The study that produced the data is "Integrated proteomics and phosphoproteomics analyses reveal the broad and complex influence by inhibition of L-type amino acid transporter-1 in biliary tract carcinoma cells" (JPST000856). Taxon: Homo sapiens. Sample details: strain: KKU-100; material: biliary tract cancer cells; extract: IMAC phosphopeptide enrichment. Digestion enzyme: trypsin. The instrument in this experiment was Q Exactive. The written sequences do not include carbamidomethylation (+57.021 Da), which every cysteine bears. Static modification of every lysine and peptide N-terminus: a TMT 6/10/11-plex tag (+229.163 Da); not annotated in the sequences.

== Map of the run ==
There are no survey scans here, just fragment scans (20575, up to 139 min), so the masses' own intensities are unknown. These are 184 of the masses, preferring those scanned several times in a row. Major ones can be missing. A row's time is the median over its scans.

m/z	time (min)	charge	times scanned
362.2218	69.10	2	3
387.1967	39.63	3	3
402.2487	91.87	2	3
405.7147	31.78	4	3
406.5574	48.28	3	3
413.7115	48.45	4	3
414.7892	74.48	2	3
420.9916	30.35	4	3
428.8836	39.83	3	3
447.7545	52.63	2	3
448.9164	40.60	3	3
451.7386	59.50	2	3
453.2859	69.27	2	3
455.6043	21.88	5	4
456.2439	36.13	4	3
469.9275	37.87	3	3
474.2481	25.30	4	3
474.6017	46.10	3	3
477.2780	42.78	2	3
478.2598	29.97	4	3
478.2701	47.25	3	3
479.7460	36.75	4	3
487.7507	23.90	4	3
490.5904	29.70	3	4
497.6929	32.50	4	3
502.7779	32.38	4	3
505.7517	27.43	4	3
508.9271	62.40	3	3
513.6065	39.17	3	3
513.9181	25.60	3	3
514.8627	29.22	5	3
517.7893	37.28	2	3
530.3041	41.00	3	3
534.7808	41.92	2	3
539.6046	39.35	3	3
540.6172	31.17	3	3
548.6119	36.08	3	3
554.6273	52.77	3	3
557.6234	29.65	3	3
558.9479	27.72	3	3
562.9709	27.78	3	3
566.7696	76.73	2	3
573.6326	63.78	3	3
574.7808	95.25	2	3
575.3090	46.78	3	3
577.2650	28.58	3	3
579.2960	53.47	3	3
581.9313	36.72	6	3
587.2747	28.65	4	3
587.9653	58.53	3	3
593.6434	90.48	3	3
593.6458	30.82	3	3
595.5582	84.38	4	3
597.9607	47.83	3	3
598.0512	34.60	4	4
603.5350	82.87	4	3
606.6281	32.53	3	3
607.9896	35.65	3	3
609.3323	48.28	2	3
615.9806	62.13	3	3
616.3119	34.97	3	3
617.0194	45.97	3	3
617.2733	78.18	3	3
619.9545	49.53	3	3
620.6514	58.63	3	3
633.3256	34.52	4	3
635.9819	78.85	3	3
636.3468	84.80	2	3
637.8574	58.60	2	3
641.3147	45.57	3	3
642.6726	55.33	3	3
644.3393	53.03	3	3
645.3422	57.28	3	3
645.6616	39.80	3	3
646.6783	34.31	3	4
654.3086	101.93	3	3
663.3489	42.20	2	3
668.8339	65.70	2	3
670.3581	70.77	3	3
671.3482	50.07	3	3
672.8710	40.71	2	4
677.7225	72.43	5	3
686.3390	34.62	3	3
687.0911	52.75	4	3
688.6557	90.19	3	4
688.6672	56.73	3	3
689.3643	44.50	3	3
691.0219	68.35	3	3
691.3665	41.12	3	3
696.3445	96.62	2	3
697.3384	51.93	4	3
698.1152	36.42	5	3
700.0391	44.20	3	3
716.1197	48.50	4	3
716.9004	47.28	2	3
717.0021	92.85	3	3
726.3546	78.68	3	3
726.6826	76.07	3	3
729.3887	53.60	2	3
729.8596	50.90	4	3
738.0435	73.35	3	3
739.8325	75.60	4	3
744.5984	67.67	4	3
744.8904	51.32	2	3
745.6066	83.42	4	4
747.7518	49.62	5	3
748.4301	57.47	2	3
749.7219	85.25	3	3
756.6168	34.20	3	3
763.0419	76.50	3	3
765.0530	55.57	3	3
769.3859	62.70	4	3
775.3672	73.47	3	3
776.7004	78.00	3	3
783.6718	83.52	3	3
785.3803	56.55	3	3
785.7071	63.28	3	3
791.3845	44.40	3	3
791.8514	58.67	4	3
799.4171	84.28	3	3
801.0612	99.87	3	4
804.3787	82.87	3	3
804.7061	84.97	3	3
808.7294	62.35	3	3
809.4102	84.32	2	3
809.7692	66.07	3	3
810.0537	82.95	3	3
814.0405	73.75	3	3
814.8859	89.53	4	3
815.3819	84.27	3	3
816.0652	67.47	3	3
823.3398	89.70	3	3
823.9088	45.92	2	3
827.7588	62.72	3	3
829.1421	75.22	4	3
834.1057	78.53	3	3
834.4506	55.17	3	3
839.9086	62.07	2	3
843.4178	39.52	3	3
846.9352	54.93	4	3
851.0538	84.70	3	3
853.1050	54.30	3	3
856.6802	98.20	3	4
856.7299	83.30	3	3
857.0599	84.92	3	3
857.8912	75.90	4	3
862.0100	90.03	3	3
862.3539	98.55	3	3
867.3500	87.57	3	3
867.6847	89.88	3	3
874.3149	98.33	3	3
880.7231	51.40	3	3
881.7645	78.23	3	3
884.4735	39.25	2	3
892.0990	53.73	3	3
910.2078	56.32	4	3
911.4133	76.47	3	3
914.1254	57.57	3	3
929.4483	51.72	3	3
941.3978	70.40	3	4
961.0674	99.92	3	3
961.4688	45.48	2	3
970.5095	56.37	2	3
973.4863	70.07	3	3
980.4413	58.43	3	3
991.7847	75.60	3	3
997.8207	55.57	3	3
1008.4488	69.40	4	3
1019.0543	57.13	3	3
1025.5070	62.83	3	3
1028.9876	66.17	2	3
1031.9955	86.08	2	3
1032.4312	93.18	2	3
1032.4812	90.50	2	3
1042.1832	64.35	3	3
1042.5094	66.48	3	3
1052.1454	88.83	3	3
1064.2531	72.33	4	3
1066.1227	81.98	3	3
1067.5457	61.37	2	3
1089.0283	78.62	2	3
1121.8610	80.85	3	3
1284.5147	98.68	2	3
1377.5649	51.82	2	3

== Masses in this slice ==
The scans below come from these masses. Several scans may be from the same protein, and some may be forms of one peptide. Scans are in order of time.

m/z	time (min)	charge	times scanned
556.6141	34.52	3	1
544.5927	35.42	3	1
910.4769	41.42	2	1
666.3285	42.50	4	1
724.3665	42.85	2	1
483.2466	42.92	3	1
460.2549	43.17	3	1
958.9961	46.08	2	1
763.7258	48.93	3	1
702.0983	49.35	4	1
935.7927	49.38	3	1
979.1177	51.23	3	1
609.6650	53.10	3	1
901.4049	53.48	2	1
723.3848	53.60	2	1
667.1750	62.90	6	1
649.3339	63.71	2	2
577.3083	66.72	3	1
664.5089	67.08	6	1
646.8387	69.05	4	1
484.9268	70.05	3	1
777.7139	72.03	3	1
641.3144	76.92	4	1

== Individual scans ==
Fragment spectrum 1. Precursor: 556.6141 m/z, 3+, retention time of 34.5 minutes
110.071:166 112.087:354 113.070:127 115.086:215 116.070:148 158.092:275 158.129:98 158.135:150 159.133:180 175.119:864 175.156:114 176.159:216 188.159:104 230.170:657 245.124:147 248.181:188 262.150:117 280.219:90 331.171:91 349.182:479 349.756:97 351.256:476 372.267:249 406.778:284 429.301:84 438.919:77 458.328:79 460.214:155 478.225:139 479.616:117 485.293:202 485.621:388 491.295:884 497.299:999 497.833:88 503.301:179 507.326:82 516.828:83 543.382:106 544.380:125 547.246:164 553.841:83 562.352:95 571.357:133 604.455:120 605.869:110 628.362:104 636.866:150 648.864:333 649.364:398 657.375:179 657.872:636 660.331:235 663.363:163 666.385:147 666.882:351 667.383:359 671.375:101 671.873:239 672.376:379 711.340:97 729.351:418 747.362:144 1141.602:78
Fragment annotation: y1 at 175.119, y2 at 262.150, y3 at 349.182, y4 at 478.225, b2²⁺ at 372.267, b6²⁺ at 660.331, b8²⁺ at 747.362, y1-NH3 at 158.092, y2-NH3 at 245.124, y3-H2O at 331.171, y4-H2O at 460.214, y5-H3PO4 at 547.246, b3-H3PO4²⁺ at 406.778, b4-H2O²⁺ at 503.301, imm R-NH3 at 112.087, tag ion at 230.170
Proposed peptide: KRS(ph)IS(ph)ESSR
How sure: 0.70
Lower-ranked matches: KRS(ph)ISES(ph)SR (0.25)
Protein: Pinin (PNN, Q9H307)

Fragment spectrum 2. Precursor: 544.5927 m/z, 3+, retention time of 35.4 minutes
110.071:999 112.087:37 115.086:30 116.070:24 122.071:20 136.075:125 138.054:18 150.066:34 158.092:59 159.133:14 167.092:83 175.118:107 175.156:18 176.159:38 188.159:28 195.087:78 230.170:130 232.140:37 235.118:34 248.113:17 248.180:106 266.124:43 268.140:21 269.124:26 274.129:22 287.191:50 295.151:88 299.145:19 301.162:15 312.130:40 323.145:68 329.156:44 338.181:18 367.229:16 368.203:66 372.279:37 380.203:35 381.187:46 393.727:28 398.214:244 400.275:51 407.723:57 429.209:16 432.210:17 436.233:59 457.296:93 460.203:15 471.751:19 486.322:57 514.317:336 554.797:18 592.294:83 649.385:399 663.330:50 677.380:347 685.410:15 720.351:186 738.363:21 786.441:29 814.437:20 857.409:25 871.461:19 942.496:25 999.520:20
Fragment annotation: y1 at 175.118, y2 at 232.140, b1 at 287.191, b2 at 400.275, b3 at 457.296, b4 at 514.317, b5 at 677.380, b6 at 814.437, b6²⁺ at 407.723, b7 at 871.461, b7²⁺ at 436.233, b8 at 942.496, b8²⁺ at 471.751, b9 at 999.520, y1-NH3 at 158.092, y3-H3PO4 at 301.162, y4-H3PO4 at 398.214, y5-H3PO4²⁺ at 268.140, y6-H3PO4 at 592.294, y7-H3PO4 at 663.330, y8-H3PO4 at 720.351, y9-H3PO4 at 857.409, y9-H3PO4²⁺ at 429.209, a2 at 372.279, a4 at 486.322, a5 at 649.385, a6 at 786.441, HG-CO internal at 167.092, HG internal at 195.087, HP internal at 235.118, HGA internal at 266.124, HGAG internal at 323.145, imm H at 110.071, imm R-NH3 at 112.087, imm Y at 136.075, tag ion at 230.170
Proposed peptide: GLGGYHGAGHPS(ph)GR
How sure: 0.99
Lower-ranked matches: none found
Protein: Polycystin-2 (PKD2, Q13563)

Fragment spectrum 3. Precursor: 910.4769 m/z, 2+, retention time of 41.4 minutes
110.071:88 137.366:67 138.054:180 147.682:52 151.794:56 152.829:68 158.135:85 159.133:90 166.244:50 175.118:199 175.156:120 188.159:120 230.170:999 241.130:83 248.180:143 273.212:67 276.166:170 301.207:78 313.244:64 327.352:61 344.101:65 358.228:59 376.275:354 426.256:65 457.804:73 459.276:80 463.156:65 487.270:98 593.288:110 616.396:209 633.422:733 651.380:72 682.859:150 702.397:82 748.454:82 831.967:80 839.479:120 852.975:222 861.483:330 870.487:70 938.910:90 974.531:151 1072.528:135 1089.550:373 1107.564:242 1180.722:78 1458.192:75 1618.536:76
Fragment annotation: y1 at 376.275, y3 at 633.422, y4 at 748.454, b1 at 301.207, b2 at 358.228, b3 at 487.270, y3-NH3 at 616.396, b7-H3PO4 at 974.531, b8-H3PO4 at 1089.550, a1 at 273.212, a3 at 459.276, precursor-H3PO4²⁺ at 861.483, tag ion at 230.170
Proposed peptide: AGETRFT(ph)DTRK
How sure: 0.55
Lower-ranked matches: AGET(ph)RFTDTRK (0.45)
Protein: Elongation factor 2 (EEF2, P13639)

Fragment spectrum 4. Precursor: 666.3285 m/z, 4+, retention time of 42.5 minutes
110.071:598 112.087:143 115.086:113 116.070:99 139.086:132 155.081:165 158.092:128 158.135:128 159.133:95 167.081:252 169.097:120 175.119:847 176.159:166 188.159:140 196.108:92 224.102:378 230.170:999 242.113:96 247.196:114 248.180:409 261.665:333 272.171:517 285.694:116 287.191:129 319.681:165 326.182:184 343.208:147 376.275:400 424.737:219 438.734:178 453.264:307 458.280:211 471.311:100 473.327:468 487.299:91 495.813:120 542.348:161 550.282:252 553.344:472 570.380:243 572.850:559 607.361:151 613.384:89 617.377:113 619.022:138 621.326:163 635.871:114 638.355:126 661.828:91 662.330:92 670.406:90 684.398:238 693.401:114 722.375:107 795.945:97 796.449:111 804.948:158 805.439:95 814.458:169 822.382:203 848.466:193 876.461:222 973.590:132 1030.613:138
Fragment annotation: y1 at 175.119, y3 at 343.208, y5 at 553.344, y9²⁺ at 495.813, y11²⁺ at 572.850, b3 at 638.355, b3²⁺ at 319.681, b5 at 876.461, b5²⁺ at 438.734, y1-NH3 at 158.092, y3-NH3 at 326.182, y9-NH3 at 973.590, y9-NH3²⁺ at 487.299, y10-NH3 at 1030.613, y12-H3PO4²⁺ at 607.361, y13-H3PO4²⁺ at 635.871, y14-H3PO4²⁺ at 684.398, b3-NH3 at 621.326, b4-NH3 at 722.375, b8-H3PO4²⁺ at 550.282, a5 at 848.466, precursor-H2O⁴⁺ at 661.828, imm H at 110.071, imm R-NH3 at 112.087, tag ion at 230.170
Proposed peptide: HRDTHPGS(ph)PGS(ph)PGPALRPLPAR
How sure: 0.90
Lower-ranked matches: none found
Protein: Zinc finger protein 444 (ZNF444, Q8N0Y2)

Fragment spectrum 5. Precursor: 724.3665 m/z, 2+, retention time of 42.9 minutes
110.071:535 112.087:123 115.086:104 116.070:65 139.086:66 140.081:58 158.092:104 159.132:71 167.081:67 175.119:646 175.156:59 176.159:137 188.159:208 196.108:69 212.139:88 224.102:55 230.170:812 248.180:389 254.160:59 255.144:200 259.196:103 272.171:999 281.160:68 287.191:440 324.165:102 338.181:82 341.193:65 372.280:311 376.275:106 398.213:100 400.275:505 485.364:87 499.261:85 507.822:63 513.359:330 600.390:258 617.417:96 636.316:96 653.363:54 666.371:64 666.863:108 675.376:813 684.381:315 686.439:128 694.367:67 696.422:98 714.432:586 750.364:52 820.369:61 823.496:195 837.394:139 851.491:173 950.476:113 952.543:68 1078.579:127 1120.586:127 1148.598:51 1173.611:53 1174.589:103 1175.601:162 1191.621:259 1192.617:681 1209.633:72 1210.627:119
Fragment annotation: y1 at 175.119, y2 at 272.171, b1 at 287.191, b2 at 400.275, b3 at 513.359, b4 at 600.390, b5 at 714.432, b6 at 851.491, b7 at 952.543, y1-NH3 at 158.092, y2-H2O at 254.160, y2-NH3 at 255.144, y3-H3PO4 at 341.193, y4-H3PO4 at 398.213, y5-H3PO4 at 499.261, y6-H3PO4 at 636.316, y7-H3PO4 at 750.364, y8-H3PO4 at 837.394, y9-H3PO4 at 950.476, b5-H2O at 696.422, b9-H3PO4 at 1078.579, a1 at 259.196, a2 at 372.280, a3 at 485.364, a5 at 686.439, a6 at 823.496, precursor-H3PO4²⁺ at 675.376, imm H at 110.071, imm R-NH3 at 112.087, tag ion at 230.170
Proposed peptide: GLLSNHTGS(ph)PR
How sure: 0.99
Lower-ranked matches: none found
Protein: Chromatin assembly factor 1 subunit A (CHAF1A, Q13111)

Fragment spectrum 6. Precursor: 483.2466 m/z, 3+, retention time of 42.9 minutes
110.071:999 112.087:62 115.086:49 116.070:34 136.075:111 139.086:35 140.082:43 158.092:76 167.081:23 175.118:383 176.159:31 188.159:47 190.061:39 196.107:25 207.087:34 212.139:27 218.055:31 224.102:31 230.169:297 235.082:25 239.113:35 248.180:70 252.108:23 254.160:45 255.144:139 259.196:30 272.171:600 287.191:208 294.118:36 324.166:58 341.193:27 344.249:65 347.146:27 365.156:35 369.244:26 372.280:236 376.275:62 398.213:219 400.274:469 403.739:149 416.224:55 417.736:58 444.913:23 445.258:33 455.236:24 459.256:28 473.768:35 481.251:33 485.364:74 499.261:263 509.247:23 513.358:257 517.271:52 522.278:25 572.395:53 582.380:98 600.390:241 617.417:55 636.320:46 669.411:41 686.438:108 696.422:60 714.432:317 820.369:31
The same neutral mass as scan 5, at another charge and at about the same time. Shared peaks include scan 5's b1, b2, b3, b4, b5, y1 and y2.
Fragment annotation: y1 at 175.118, y2 at 272.171, b1 at 287.191, b2 at 400.274, b3 at 513.358, b4 at 600.390, b5 at 714.432, y1-NH3 at 158.092, y2-H2O at 254.160, y2-NH3 at 255.144, y3-H3PO4 at 341.193, y4-H3PO4 at 398.213, y5-H3PO4 at 499.261, y6-H3PO4 at 636.320, b4-H2O at 582.380, b5-H2O at 696.422, b6-NH3²⁺ at 417.736, a1 at 259.196, a2 at 372.280, a3 at 485.364, a4 at 572.395, a5 at 686.438, HT internal at 239.113, NH internal at 252.108, imm H at 110.071, imm R-NH3 at 112.087, tag ion at 230.169
Proposed peptide: GLLSNHTGS(ph)PR
How sure: 0.90
Lower-ranked matches: GLLSNHT(ph)GSPR (0.05)
Protein: Chromatin assembly factor 1 subunit A (CHAF1A, Q13111)

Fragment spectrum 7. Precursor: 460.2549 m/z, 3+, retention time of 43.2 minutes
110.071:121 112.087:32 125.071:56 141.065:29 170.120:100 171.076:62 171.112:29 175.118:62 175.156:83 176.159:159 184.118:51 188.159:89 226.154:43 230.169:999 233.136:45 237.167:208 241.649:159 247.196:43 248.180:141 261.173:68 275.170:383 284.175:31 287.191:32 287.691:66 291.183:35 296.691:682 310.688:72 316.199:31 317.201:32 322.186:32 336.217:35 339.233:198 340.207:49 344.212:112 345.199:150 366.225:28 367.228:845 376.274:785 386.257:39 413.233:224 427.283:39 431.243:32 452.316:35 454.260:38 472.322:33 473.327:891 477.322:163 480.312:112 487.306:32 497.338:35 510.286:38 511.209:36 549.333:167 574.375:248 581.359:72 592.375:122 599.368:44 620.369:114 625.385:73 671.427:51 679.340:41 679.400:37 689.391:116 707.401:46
Fragment annotation: y1 at 376.274, y2 at 473.327, y2²⁺ at 237.167, y3 at 574.375, y3²⁺ at 287.691, b1 at 367.228, b1²⁺ at 184.118, b2 at 480.312, b3-H3PO4 at 549.333, b3-H3PO4²⁺ at 275.170, b4-H3PO4 at 620.369, b4-H3PO4²⁺ at 310.688, b5-H3PO4 at 707.401, a1 at 339.233, a2 at 452.316, imm H at 110.071, tag ion at 230.169
Proposed peptide: HLS(ph)ASTPK
How sure: 0.95
Lower-ranked matches: none found
Protein: Protein capicua homolog (CIC, Q96RK0)

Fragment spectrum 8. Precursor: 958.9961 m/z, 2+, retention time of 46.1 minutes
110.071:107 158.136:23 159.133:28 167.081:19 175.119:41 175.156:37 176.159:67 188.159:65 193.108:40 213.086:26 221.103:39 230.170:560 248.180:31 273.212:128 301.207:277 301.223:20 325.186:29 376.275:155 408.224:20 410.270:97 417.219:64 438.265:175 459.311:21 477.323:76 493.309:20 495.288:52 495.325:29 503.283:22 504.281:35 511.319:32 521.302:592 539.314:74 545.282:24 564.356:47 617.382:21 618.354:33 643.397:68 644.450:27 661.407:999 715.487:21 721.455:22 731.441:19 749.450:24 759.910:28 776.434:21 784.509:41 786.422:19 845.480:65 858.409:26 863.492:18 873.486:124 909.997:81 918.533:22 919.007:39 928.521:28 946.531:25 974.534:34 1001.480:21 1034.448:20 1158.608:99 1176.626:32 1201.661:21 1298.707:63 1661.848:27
Fragment annotation: y1 at 376.275, y2 at 477.323, y3 at 564.356, y4 at 661.407, y5 at 776.434, y6 at 873.486, y7 at 974.534, y9 at 1201.661, y10 at 1298.707, b1 at 301.207, b2 at 438.265, y2-H2O at 459.311, y4-H2O at 643.397, y12-H3PO4²⁺ at 759.910, b3-H3PO4 at 521.302, b4-H3PO4 at 618.354, b5-H3PO4 at 731.441, b6-H3PO4 at 845.480, b7-H3PO4 at 946.531, b9-H3PO4 at 1158.608, a1 at 273.212, a2 at 410.270, PD internal at 213.086, PLN internal at 325.186, imm H at 110.071, tag ion at 230.170
Proposed peptide: AHT(ph)PLNTPDPSTK
How sure: 0.98
Lower-ranked matches: none found
Protein: Histone-lysine N-methyltransferase SETD2 (SETD2, Q9BYW2)

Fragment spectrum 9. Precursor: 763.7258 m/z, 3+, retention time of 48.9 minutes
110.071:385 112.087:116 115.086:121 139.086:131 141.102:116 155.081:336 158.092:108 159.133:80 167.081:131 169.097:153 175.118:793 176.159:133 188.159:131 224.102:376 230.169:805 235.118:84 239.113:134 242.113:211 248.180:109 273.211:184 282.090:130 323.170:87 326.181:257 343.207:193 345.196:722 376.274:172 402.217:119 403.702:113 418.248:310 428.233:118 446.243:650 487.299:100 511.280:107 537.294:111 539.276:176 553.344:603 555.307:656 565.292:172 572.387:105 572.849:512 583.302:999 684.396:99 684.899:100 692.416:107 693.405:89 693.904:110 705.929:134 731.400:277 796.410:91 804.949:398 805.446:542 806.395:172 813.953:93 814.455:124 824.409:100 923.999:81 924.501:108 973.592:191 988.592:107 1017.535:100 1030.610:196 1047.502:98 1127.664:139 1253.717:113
Relative to scan 4, the neutral mass is about 373.13 Da lighter. Recurring here: scan 4's y1, y3, y5 and y11²⁺.
Fragment annotation: y1 at 175.118, y3 at 343.207, y5 at 553.344, y11²⁺ at 572.849, b1 at 345.196, b2 at 446.243, b3 at 583.302, b6 at 824.409, y1-NH3 at 158.092, y3-NH3 at 326.181, y6-NH3 at 692.416, y9-NH3 at 973.592, y9-NH3²⁺ at 487.299, y10-NH3 at 1030.610, y11-NH3 at 1127.664, y14-H3PO4²⁺ at 684.396, y16-H2O²⁺ at 796.410, y17-H3PO4²⁺ at 804.949, y19-H3PO4²⁺ at 923.999, b2-H2O at 428.233, b3-H2O at 565.292, b6-H2O at 806.395, b6-H2O²⁺ at 403.702, b9-H3PO4 at 1047.502, a2 at 418.248, a3 at 555.307, PA-CO internal at 141.102, PG internal at 155.081, PA internal at 169.097, PGS-H2O internal at 224.102, HP internal at 235.118, TH internal at 239.113, PGS internal at 242.113, PGPA internal at 323.170, imm H at 110.071, imm R-NH3 at 112.087, tag ion at 230.169, y14-H3PO4²⁺ 13C at 684.899, y17-H3PO4²⁺ 13C at 805.446, y19-H3PO4²⁺ 13C at 924.501
Proposed peptide: DTHPGSPGS(ph)PGPALRPLPAR
How sure: 0.65
Lower-ranked matches: DTHPGS(ph)PGSPGPALRPLPAR (0.25)
Protein: Zinc finger protein 444 (ZNF444, Q8N0Y2)

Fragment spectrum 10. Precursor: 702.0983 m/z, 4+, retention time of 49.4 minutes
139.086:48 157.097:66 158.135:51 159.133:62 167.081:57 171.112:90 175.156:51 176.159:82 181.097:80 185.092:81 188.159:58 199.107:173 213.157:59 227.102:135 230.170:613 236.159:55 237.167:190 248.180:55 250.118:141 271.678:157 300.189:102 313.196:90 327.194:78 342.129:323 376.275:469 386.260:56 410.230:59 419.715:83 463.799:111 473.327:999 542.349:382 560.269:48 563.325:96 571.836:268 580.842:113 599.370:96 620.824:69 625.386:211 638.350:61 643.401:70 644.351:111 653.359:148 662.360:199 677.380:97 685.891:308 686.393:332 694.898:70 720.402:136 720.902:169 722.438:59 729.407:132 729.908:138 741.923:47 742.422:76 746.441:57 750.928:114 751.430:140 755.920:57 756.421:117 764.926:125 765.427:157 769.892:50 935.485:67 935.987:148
Fragment annotation: y1 at 376.275, y2 at 473.327, y2²⁺ at 237.167, y5²⁺ at 419.715, b6²⁺ at 620.824, y3-H3PO4 at 542.349, y3-H3PO4²⁺ at 271.678, y4-H3PO4 at 643.401, b4-H3PO4²⁺ at 463.799, b6-H3PO4²⁺ at 571.836, b8-H3PO4²⁺ at 685.891, b9-H3PO4²⁺ at 729.407, b10-H3PO4²⁺ at 764.926, b13-H3PO4²⁺ at 935.485, PED internal at 342.129, tag ion at 230.170, b8-H3PO4²⁺ 13C at 686.393, b9-H3PO4²⁺ 13C at 729.908, b10-H3PO4²⁺ 13C at 765.427, b13-H3PO4²⁺ 13C at 935.987
Proposed peptide: RKNS(ph)TDLDSAPEDPTS(ph)PK
How sure: 0.90
Lower-ranked matches: RKNST(ph)DLDSAPEDPTS(ph)PK (0.05)
Protein: Protein capicua homolog (CIC, Q96RK0)

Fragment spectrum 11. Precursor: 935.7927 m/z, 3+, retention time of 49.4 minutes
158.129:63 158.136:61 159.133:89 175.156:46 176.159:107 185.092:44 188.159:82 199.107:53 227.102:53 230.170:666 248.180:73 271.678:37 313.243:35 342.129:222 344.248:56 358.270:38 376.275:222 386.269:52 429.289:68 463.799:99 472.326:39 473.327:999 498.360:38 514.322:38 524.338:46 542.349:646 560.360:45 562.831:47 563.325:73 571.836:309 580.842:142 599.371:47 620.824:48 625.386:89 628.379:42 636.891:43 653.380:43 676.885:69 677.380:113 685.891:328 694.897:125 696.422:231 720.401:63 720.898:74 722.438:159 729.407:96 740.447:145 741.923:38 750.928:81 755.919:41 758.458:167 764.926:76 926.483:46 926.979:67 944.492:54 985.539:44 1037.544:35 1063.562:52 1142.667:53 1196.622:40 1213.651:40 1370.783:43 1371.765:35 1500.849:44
The same neutral mass as scan 10, in a different charge state and at about the same time. Recurring here: scan 10's b6²⁺, y1 and y2.
Fragment annotation: y1 at 376.275, y2 at 473.327, b1 at 386.269, b3²⁺ at 429.289, b6²⁺ at 620.824, y3-H3PO4 at 542.349, y3-H3PO4²⁺ at 271.678, y5-H3PO4 at 740.447, b4-H3PO4²⁺ at 463.799, b5-H3PO4²⁺ at 514.322, b6-H3PO4 at 1142.667, b6-H3PO4²⁺ at 571.836, b7-H3PO4²⁺ at 628.379, b8-H3PO4 at 1370.783, b8-H3PO4²⁺ at 685.891, b9-H3PO4²⁺ at 729.407, b10-H3PO4²⁺ at 764.926, PT internal at 199.107, PE internal at 227.102, PED internal at 342.129, tag ion at 230.170
Proposed peptide: RKNS(ph)TDLDSAPEDPTS(ph)PK
How sure: 0.55
Lower-ranked matches: RKNS(ph)TDLDSAPEDPT(ph)SPK (0.30); RKNST(ph)DLDSAPEDPTS(ph)PK (0.05); RKNS(ph)TDLDS(ph)APEDPTSPK (0.05)
Protein: Protein capicua homolog (CIC, Q96RK0)

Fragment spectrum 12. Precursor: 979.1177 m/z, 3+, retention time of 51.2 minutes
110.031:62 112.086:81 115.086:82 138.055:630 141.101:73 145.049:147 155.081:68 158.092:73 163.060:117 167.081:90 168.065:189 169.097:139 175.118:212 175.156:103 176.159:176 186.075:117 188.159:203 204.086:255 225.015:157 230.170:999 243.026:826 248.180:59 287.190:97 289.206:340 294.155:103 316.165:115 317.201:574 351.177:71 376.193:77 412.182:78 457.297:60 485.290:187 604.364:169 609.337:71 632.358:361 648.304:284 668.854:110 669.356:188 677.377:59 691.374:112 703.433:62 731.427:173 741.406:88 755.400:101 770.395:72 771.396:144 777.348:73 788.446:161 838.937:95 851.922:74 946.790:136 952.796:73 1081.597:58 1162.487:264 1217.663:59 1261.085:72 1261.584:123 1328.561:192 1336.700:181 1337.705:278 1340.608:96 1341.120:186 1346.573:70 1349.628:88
Fragment annotation: y1 at 175.118, y4 at 376.193, y7 at 648.304, y8 at 777.348, y11 at 1162.487, b1 at 317.201, b3 at 485.290, b4 at 632.358, b5 at 731.427, b6 at 788.446, b12²⁺ at 691.374, b13²⁺ at 755.400, y1-NH3 at 158.092, y13-H3PO4 at 1328.561, y25-H3PO4²⁺ at 1261.085, b9-NH3 at 1081.597, a1 at 289.206, a3 at 457.297, a4 at 604.364, a5 at 703.433, PAF internal at 316.165, PGEQ internal at 412.182, imm R-NH3 at 112.086, tag ion at 230.170, y25-H3PO4²⁺ 13C at 1261.584
Proposed peptide: SPAFVGPGRPGEQPS(ph)PCQEGSQGGSR
How sure: 0.90
Lower-ranked matches: none found
Protein: Protein capicua homolog (CIC, Q96RK0)

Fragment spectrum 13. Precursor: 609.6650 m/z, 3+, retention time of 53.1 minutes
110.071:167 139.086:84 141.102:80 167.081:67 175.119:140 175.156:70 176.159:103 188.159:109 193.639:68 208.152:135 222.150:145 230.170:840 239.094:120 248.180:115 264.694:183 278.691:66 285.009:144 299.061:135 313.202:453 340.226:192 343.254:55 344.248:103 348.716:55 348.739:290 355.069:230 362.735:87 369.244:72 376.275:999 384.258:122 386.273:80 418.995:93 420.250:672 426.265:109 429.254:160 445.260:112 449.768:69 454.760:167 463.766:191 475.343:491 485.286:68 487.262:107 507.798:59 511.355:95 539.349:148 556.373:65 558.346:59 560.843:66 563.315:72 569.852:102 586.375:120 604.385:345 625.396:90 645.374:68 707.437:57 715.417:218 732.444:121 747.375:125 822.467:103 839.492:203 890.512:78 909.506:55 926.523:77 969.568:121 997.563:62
Fragment annotation: y1 at 376.275, y2 at 475.343, y3 at 604.385, y4 at 732.444, y6 at 890.512, b1 at 386.273, b1²⁺ at 193.639, b2²⁺ at 222.150, b3 at 556.373, b3²⁺ at 278.691, y3-H2O at 586.375, y4-NH3 at 715.417, b2-NH3 at 426.265, b3-NH3 at 539.349, b4-H3PO4 at 625.396, b4-H3PO4²⁺ at 313.202, b5-H3PO4²⁺ at 362.735, b6-H3PO4 at 839.492, b6-H3PO4²⁺ at 420.250, b7-H3PO4 at 926.523, b7-H3PO4²⁺ at 463.766, b8-H3PO4 at 997.563, b9-H3PO4²⁺ at 563.315, tag ion at 230.170
Proposed peptide: RGLS(ph)VDSAQEVK
How sure: 0.99
Lower-ranked matches: none found
Protein: Transformation/transcription domain-associated protein (TRRAP, Q9Y4A5)

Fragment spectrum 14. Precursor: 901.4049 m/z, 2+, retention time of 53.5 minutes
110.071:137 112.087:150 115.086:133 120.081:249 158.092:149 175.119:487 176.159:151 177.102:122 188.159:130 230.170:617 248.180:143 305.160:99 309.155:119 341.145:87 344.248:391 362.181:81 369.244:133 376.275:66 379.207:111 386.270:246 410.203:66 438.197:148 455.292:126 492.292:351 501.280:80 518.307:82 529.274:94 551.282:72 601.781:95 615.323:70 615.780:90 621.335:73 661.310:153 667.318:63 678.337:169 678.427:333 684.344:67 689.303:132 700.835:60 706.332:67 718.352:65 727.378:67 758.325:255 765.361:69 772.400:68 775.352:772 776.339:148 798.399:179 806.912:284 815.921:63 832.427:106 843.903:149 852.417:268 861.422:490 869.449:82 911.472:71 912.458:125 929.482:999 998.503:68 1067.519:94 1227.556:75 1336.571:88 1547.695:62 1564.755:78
Fragment annotation: y1 at 175.119, y3 at 379.207, y4 at 492.292, y5 at 621.335, y7 at 832.427, y8 at 929.482, b1 at 386.270, b3 at 706.332, y1-NH3 at 158.092, y2-NH3 at 305.160, y3-NH3 at 362.181, y6-NH3 at 718.352, y8-H2O at 911.472, y8-NH3 at 912.458, y9-H3PO4 at 998.503, b2-NH3 at 529.274, b3-NH3 at 689.303, b4-H3PO4 at 775.352, b11-H3PO4²⁺ at 765.361, a2 at 518.307, a3 at 678.337, precursor-H3PO4²⁺ at 852.417, PPN internal at 309.155, PNE internal at 341.145, PPNE internal at 438.197, PPNEL internal at 551.282, imm R-NH3 at 112.087, imm F at 120.081, tag ion at 230.170
Proposed peptide: RCCS(ph)PPNELGFR
How sure: 0.99
Lower-ranked matches: none found
Protein: Histone-lysine N-methyltransferase SETD2 (SETD2, Q9BYW2)

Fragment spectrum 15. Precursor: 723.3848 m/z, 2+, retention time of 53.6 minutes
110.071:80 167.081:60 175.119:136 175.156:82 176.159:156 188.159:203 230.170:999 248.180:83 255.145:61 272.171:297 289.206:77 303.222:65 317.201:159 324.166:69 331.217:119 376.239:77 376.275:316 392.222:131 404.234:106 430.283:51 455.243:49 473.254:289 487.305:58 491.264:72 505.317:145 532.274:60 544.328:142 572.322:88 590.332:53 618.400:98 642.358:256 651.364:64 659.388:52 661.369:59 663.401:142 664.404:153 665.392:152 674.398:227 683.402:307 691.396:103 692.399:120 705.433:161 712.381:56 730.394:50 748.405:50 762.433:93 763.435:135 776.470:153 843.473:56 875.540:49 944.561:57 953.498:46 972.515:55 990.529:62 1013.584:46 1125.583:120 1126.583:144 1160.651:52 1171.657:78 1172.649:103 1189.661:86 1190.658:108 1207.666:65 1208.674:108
Fragment annotation: y1 at 376.275, y2 at 505.317, y3 at 618.400, y4 at 705.433, y5 at 776.470, y6 at 875.540, b1 at 317.201, b2 at 404.234, y2-H2O at 487.305, y7-H3PO4 at 944.561, b3-H3PO4 at 473.254, b4-H3PO4 at 572.322, b6-H3PO4 at 730.394, b7-H3PO4 at 843.473, b8-H3PO4 at 972.515, a1 at 289.206, a2 at 376.239, precursor-H3PO4²⁺ at 674.398, tag ion at 230.170
Proposed peptide: SSS(ph)VASLEK
How sure: 0.70
Lower-ranked matches: SSSVAS(ph)LEK (0.30)
Protein: Protein capicua homolog (CIC, Q96RK0)

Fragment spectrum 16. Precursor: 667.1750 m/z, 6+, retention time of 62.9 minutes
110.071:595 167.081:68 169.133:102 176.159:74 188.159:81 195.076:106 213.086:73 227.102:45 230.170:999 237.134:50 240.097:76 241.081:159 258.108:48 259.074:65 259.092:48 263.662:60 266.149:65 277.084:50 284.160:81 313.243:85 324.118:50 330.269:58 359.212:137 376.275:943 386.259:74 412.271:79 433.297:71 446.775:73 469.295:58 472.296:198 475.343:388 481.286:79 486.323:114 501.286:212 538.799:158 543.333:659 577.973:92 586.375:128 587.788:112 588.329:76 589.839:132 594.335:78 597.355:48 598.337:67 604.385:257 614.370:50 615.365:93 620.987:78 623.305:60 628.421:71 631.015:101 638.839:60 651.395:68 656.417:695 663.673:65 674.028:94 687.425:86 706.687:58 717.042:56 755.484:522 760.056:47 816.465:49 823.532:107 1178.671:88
Fragment annotation: y1 at 376.275, y2 at 475.343, y3 at 604.385, b1 at 359.212, b2 at 472.296, b3 at 543.333, b4 at 656.417, b5 at 755.484, b6²⁺ at 446.775, b8²⁺ at 587.788, b9²⁺ at 623.305, b11³⁺ at 577.973, b12³⁺ at 620.987, b13³⁺ at 663.673, b14³⁺ at 706.687, y3-H2O at 586.375, y4-CH4SO at 687.425, y5-CH4SO at 816.465, b7-H3PO4²⁺ at 481.286, b8-H3PO4²⁺ at 538.799, b10-H3PO4²⁺ at 638.839, a4 at 628.421, VH internal at 237.134, EQ-H2O internal at 240.097, EE-H2O internal at 241.081, EQ internal at 258.108, EM(ox)-H2O internal at 259.074, EE internal at 259.092, EM(ox) internal at 277.084, QK internal at 486.323, KEQ-H2O internal at 597.355, KEQ internal at 615.365, imm H at 110.071, tag ion at 230.170
Proposed peptide: EIAIVHS(ph)DAEKEQEEEEQKQEM(ox)EVK
How sure: 0.99
Lower-ranked matches: none found
Protein: Pinin (PNN, Q9H307)

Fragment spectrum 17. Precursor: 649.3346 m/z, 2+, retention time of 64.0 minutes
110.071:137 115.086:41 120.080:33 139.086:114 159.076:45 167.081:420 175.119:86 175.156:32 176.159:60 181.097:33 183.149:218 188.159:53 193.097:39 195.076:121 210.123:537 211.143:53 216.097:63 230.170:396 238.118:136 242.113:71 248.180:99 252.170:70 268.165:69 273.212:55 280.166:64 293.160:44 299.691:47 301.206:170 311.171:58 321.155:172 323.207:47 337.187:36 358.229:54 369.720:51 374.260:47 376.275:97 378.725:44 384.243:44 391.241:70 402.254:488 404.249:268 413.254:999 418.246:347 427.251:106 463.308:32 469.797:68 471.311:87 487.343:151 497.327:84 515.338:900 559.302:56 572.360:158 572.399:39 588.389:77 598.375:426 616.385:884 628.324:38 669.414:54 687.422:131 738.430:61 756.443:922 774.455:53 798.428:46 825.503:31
Fragment annotation: b1 at 301.206, b2 at 402.254, b3 at 515.338, b4 at 616.385, b5 at 687.422, y2-H2O at 159.076, y3-H2O at 216.097, y9-H3PO4 at 798.428, b2-H2O at 384.243, b3-H2O at 497.327, b4-H2O at 598.375, b5-H2O at 669.414, b6-H3PO4 at 756.443, a1 at 273.212, a2 at 374.260, a3 at 487.343, a4 at 588.389, PL-CO internal at 183.149, PL internal at 211.143, PLG internal at 268.165, tag ion at 230.170
Proposed peptide: ATLTAS(ph)PLGAS
How sure: 0.95
Lower-ranked matches: none found
Protein: Chromatin assembly factor 1 subunit A (CHAF1A, Q13111)

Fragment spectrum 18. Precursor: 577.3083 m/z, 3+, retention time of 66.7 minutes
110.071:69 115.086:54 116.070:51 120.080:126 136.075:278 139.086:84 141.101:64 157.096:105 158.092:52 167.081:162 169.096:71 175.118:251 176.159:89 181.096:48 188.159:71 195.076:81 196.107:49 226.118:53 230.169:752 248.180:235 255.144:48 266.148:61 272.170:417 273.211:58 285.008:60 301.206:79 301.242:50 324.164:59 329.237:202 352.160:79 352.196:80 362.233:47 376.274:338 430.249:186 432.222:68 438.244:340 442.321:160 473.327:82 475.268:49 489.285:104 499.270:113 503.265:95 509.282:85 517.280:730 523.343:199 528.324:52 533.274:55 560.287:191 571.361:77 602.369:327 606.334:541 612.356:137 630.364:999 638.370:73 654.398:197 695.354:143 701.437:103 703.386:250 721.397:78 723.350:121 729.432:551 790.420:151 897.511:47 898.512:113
Fragment annotation: no ion series assigned
Proposed peptide: no peptide assigned

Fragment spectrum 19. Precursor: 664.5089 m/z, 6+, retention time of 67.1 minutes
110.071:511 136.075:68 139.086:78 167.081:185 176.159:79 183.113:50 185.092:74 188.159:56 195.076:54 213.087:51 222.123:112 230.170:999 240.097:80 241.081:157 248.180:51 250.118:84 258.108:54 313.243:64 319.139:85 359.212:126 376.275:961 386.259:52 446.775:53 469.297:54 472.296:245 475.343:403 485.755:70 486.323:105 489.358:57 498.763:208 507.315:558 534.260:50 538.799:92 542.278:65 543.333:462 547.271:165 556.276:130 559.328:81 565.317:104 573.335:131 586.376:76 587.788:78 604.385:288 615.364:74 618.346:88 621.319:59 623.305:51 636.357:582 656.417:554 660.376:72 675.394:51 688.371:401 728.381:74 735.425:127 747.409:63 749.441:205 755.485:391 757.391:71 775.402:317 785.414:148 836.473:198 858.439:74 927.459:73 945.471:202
Against scan 16, the neutral mass is about 16.00 Da lighter. Shared peaks include scan 16's b4, b5, b6²⁺, b8²⁺, b9²⁺, y1, y2 and y3.
Fragment annotation: y1 at 376.275, y2 at 475.343, y3 at 604.385, y4 at 735.425, y7²⁺ at 675.394, b1 at 359.212, b2 at 472.296, b3 at 543.333, b4 at 656.417, b5 at 755.485, b6²⁺ at 446.775, b8²⁺ at 587.788, b9²⁺ at 623.305, y3-H2O at 586.376, b8-H3PO4²⁺ at 538.799, KEQ internal at 615.364, imm H at 110.071, tag ion at 230.170
Proposed peptide: EIAIVHS(ph)DAEKEQEEEEQKQEMEVK
How sure: 0.99
Lower-ranked matches: none found
Protein: Pinin (PNN, Q9H307)

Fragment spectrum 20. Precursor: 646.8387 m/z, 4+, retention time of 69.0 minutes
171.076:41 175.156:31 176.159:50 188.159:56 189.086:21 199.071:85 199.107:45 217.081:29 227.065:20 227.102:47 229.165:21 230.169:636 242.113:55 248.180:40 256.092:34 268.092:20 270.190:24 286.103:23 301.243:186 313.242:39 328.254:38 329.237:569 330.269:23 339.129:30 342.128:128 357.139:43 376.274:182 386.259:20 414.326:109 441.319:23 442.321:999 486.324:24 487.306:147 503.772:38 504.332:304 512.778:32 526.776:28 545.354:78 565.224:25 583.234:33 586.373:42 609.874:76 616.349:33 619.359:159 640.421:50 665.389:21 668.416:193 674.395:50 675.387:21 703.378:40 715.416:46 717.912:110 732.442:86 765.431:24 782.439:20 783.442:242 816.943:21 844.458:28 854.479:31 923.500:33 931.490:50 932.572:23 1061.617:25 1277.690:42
Fragment annotation: y1 at 376.274, y2 at 504.332, y3 at 619.359, y4 at 732.442, y5²⁺ at 545.354, y6²⁺ at 609.874, y7²⁺ at 674.395, y8²⁺ at 717.912, y9²⁺ at 782.439, b1 at 329.237, b2 at 442.321, b4 at 668.416, b5 at 783.442, b6 at 854.479, y2-H2O at 486.324, y2-NH3 at 487.306, y4-NH3 at 715.416, y7-H2O²⁺ at 665.389, y10-H3PO4²⁺ at 816.943, b5-H2O at 765.431, b7-H3PO4 at 923.500, a1 at 301.243, a2 at 414.326, a4 at 640.421, ES-CO internal at 189.086, ES-H2O internal at 199.071, PE-CO internal at 199.107, ES internal at 217.081, PE internal at 227.102, PED internal at 342.128, KLD internal at 586.373, EEK internal at 616.349, SEEK internal at 703.378, tag ion at 230.169
Proposed peptide: VIPEDAS(ph)ESEEKLDQK
How sure: 0.99
Lower-ranked matches: none found
Protein: Activity-dependent neuroprotector homeobox protein (ADNP, Q9H2P0)

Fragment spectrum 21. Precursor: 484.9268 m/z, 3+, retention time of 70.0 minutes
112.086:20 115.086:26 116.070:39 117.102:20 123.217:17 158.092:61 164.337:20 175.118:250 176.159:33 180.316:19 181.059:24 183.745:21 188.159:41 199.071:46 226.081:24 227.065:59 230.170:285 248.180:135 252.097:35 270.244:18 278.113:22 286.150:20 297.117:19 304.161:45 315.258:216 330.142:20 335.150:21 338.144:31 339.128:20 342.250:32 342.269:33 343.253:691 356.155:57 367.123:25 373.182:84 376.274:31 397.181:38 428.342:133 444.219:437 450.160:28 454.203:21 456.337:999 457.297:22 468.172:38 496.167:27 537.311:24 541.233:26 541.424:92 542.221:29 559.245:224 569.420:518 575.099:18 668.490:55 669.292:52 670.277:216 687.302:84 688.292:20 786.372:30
Fragment annotation: y1 at 175.118, y2 at 304.161, b1 at 343.253, b2 at 456.337, b3 at 569.420, b4 at 668.490, y1-NH3 at 158.092, y2-H2O at 286.150, y3-H3PO4 at 373.182, y4-H3PO4 at 444.219, y5-H3PO4 at 559.245, y6-H3PO4 at 687.302, y7-H3PO4 at 786.372, a1 at 315.258, a2 at 428.342, a3 at 541.424, imm R-NH3 at 112.086, tag ion at 230.170
Proposed peptide: LLIVQDAS(ph)ER
How sure: 0.99
Lower-ranked matches: none found
Protein: STARD3 N-terminal-like protein (STARD3NL, O95772)

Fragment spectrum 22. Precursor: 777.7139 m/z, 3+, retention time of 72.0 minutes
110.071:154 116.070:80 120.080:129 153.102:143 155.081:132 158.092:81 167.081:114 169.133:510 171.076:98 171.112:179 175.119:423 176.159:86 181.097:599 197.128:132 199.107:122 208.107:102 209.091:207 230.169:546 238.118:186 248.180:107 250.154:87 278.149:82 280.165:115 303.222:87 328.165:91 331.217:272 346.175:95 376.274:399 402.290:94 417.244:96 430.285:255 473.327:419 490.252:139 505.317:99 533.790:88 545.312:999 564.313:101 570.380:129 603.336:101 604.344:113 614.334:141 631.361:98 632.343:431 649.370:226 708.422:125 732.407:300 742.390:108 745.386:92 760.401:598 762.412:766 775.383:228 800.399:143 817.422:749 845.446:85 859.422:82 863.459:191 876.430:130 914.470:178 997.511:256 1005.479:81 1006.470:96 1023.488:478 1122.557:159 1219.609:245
Fragment annotation: y1 at 376.274, y2 at 473.327, y3 at 570.380, b2 at 490.252, b3 at 603.336, b5 at 775.383, b6 at 876.430, tag ion at 230.169, b3 13C at 604.344
Proposed peptide: MEIGDTLSTAEESS(ph)PPK isolated at M+1
How sure: 0.55
Lower-ranked matches: MEIGDTLSTAEES(ph)SPPK isolated at M+1 (0.15)
Protein: Histone-lysine N-methyltransferase SETD2 (SETD2, Q9BYW2), if the peptide is right

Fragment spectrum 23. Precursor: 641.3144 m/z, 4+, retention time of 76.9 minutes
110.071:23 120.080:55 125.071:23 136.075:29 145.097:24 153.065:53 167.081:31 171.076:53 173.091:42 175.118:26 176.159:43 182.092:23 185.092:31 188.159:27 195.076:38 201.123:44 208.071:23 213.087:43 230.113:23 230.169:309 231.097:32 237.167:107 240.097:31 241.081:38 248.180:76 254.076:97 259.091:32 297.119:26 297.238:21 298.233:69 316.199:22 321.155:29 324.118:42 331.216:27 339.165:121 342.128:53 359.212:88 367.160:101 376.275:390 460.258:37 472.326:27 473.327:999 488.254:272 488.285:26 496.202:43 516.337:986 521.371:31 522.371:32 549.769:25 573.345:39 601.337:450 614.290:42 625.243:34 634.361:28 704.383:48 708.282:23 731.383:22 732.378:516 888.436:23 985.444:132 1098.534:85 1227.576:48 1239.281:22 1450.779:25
Fragment annotation: y1 at 376.275, y2 at 473.327, y2²⁺ at 237.167, b1 at 359.212, b2 at 488.254, b3 at 601.337, b4 at 732.378, b6-H3PO4 at 888.436, a1 at 331.216, a2 at 460.258, a3 at 573.345, a4 at 704.383, TA-CO internal at 145.097, TA internal at 173.091, SI internal at 201.123, ET-H2O internal at 213.087, TAG internal at 230.113, ET internal at 231.097, EE-H2O internal at 241.081, EE internal at 259.091, tag ion at 230.169
Proposed peptide: EELMSS(ph)DLEETAGSTSIPK
How sure: 0.25
Lower-ranked matches: EELMSSDLEETAGST(ph)SIPK (0.20); EELMSSDLEETAGS(ph)TSIPK (0.15); EELMSSDLEETAGSTS(ph)IPK (0.10)
Protein: Nucleolar protein 56 (NOP56, O00567), if the peptide is right

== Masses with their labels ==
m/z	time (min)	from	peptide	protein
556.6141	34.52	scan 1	KRS(ph)IS(ph)ESSR (site uncertain)	PNN
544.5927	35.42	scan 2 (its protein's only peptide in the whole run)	GLGGYHGAGHPS(ph)GR	PKD2 (rests on one peptide)
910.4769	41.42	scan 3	AGETRFT(ph)DTRK (site uncertain)	EEF2
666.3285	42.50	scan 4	HRDTHPGS(ph)PGS(ph)PGPALRPLPAR	ZNF444
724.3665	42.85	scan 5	GLLSNHTGS(ph)PR	CHAF1A
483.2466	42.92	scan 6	GLLSNHTGS(ph)PR (site uncertain)	CHAF1A
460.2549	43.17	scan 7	HLS(ph)ASTPK	CIC
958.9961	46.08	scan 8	AHT(ph)PLNTPDPSTK	SETD2
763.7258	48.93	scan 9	DTHPGSPGS(ph)PGPALRPLPAR (site uncertain)	ZNF444
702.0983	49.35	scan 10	RKNS(ph)TDLDSAPEDPTS(ph)PK (site uncertain)	CIC
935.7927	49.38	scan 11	RKNS(ph)TDLDSAPEDPTS(ph)PK (site uncertain)	CIC
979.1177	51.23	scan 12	SPAFVGPGRPGEQPS(ph)PCQEGSQGGSR	CIC
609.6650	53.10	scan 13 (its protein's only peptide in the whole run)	RGLS(ph)VDSAQEVK	TRRAP (rests on one peptide)
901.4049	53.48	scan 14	RCCS(ph)PPNELGFR	SETD2
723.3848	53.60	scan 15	SSS(ph)VASLEK (site uncertain)	CIC
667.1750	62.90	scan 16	EIAIVHS(ph)DAEKEQEEEEQKQEM(ox)EVK	PNN
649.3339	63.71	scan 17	ATLTAS(ph)PLGAS	CHAF1A
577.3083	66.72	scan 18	unknown	-
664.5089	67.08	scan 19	EIAIVHS(ph)DAEKEQEEEEQKQEMEVK	PNN
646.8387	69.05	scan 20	VIPEDAS(ph)ESEEKLDQK	ADNP
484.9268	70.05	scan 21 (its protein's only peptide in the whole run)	LLIVQDAS(ph)ER	STARD3NL (rests on one peptide)
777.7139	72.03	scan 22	MEIGDTLSTAEESS(ph)PPK isolated at M+1 (uncertain)	SETD2, if the peptide is right
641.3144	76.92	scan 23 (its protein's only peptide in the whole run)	EELMSS(ph)DLEETAGSTSIPK (only a guess)	NOP56, if the peptide is right (rests on one peptide)

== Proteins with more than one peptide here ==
- Scans 1, 16 and 19: 2 peptides of Pinin (PNN, Q9H307). These scans cover residues 341-365 and 688-696 of its 717 residues.
- Scans 4 and 9: 2 peptides of Zinc finger protein 444 (ZNF444, Q8N0Y2). These scans cover residues 225-246 of its 327 residues.
- Scans 5, 6 and 17: 2 peptides of Chromatin assembly factor 1 subunit A (CHAF1A, Q13111). These scans cover residues 764-774 and 946-956 of its 956 residues.
- Scans 7, 10, 11, 12 and 15: 4 peptides of Protein capicua homolog (CIC, Q96RK0). These scans cover residues 428-462, 662-669 and 2303-2320 of its 2517 residues.
- Scans 8 and 14: 2 peptides of Histone-lysine N-methyltransferase SETD2 (SETD2, Q9BYW2). These scans cover residues 529-540 and 1851-1863 of its 2564 residues. Scan 22 may belong here too.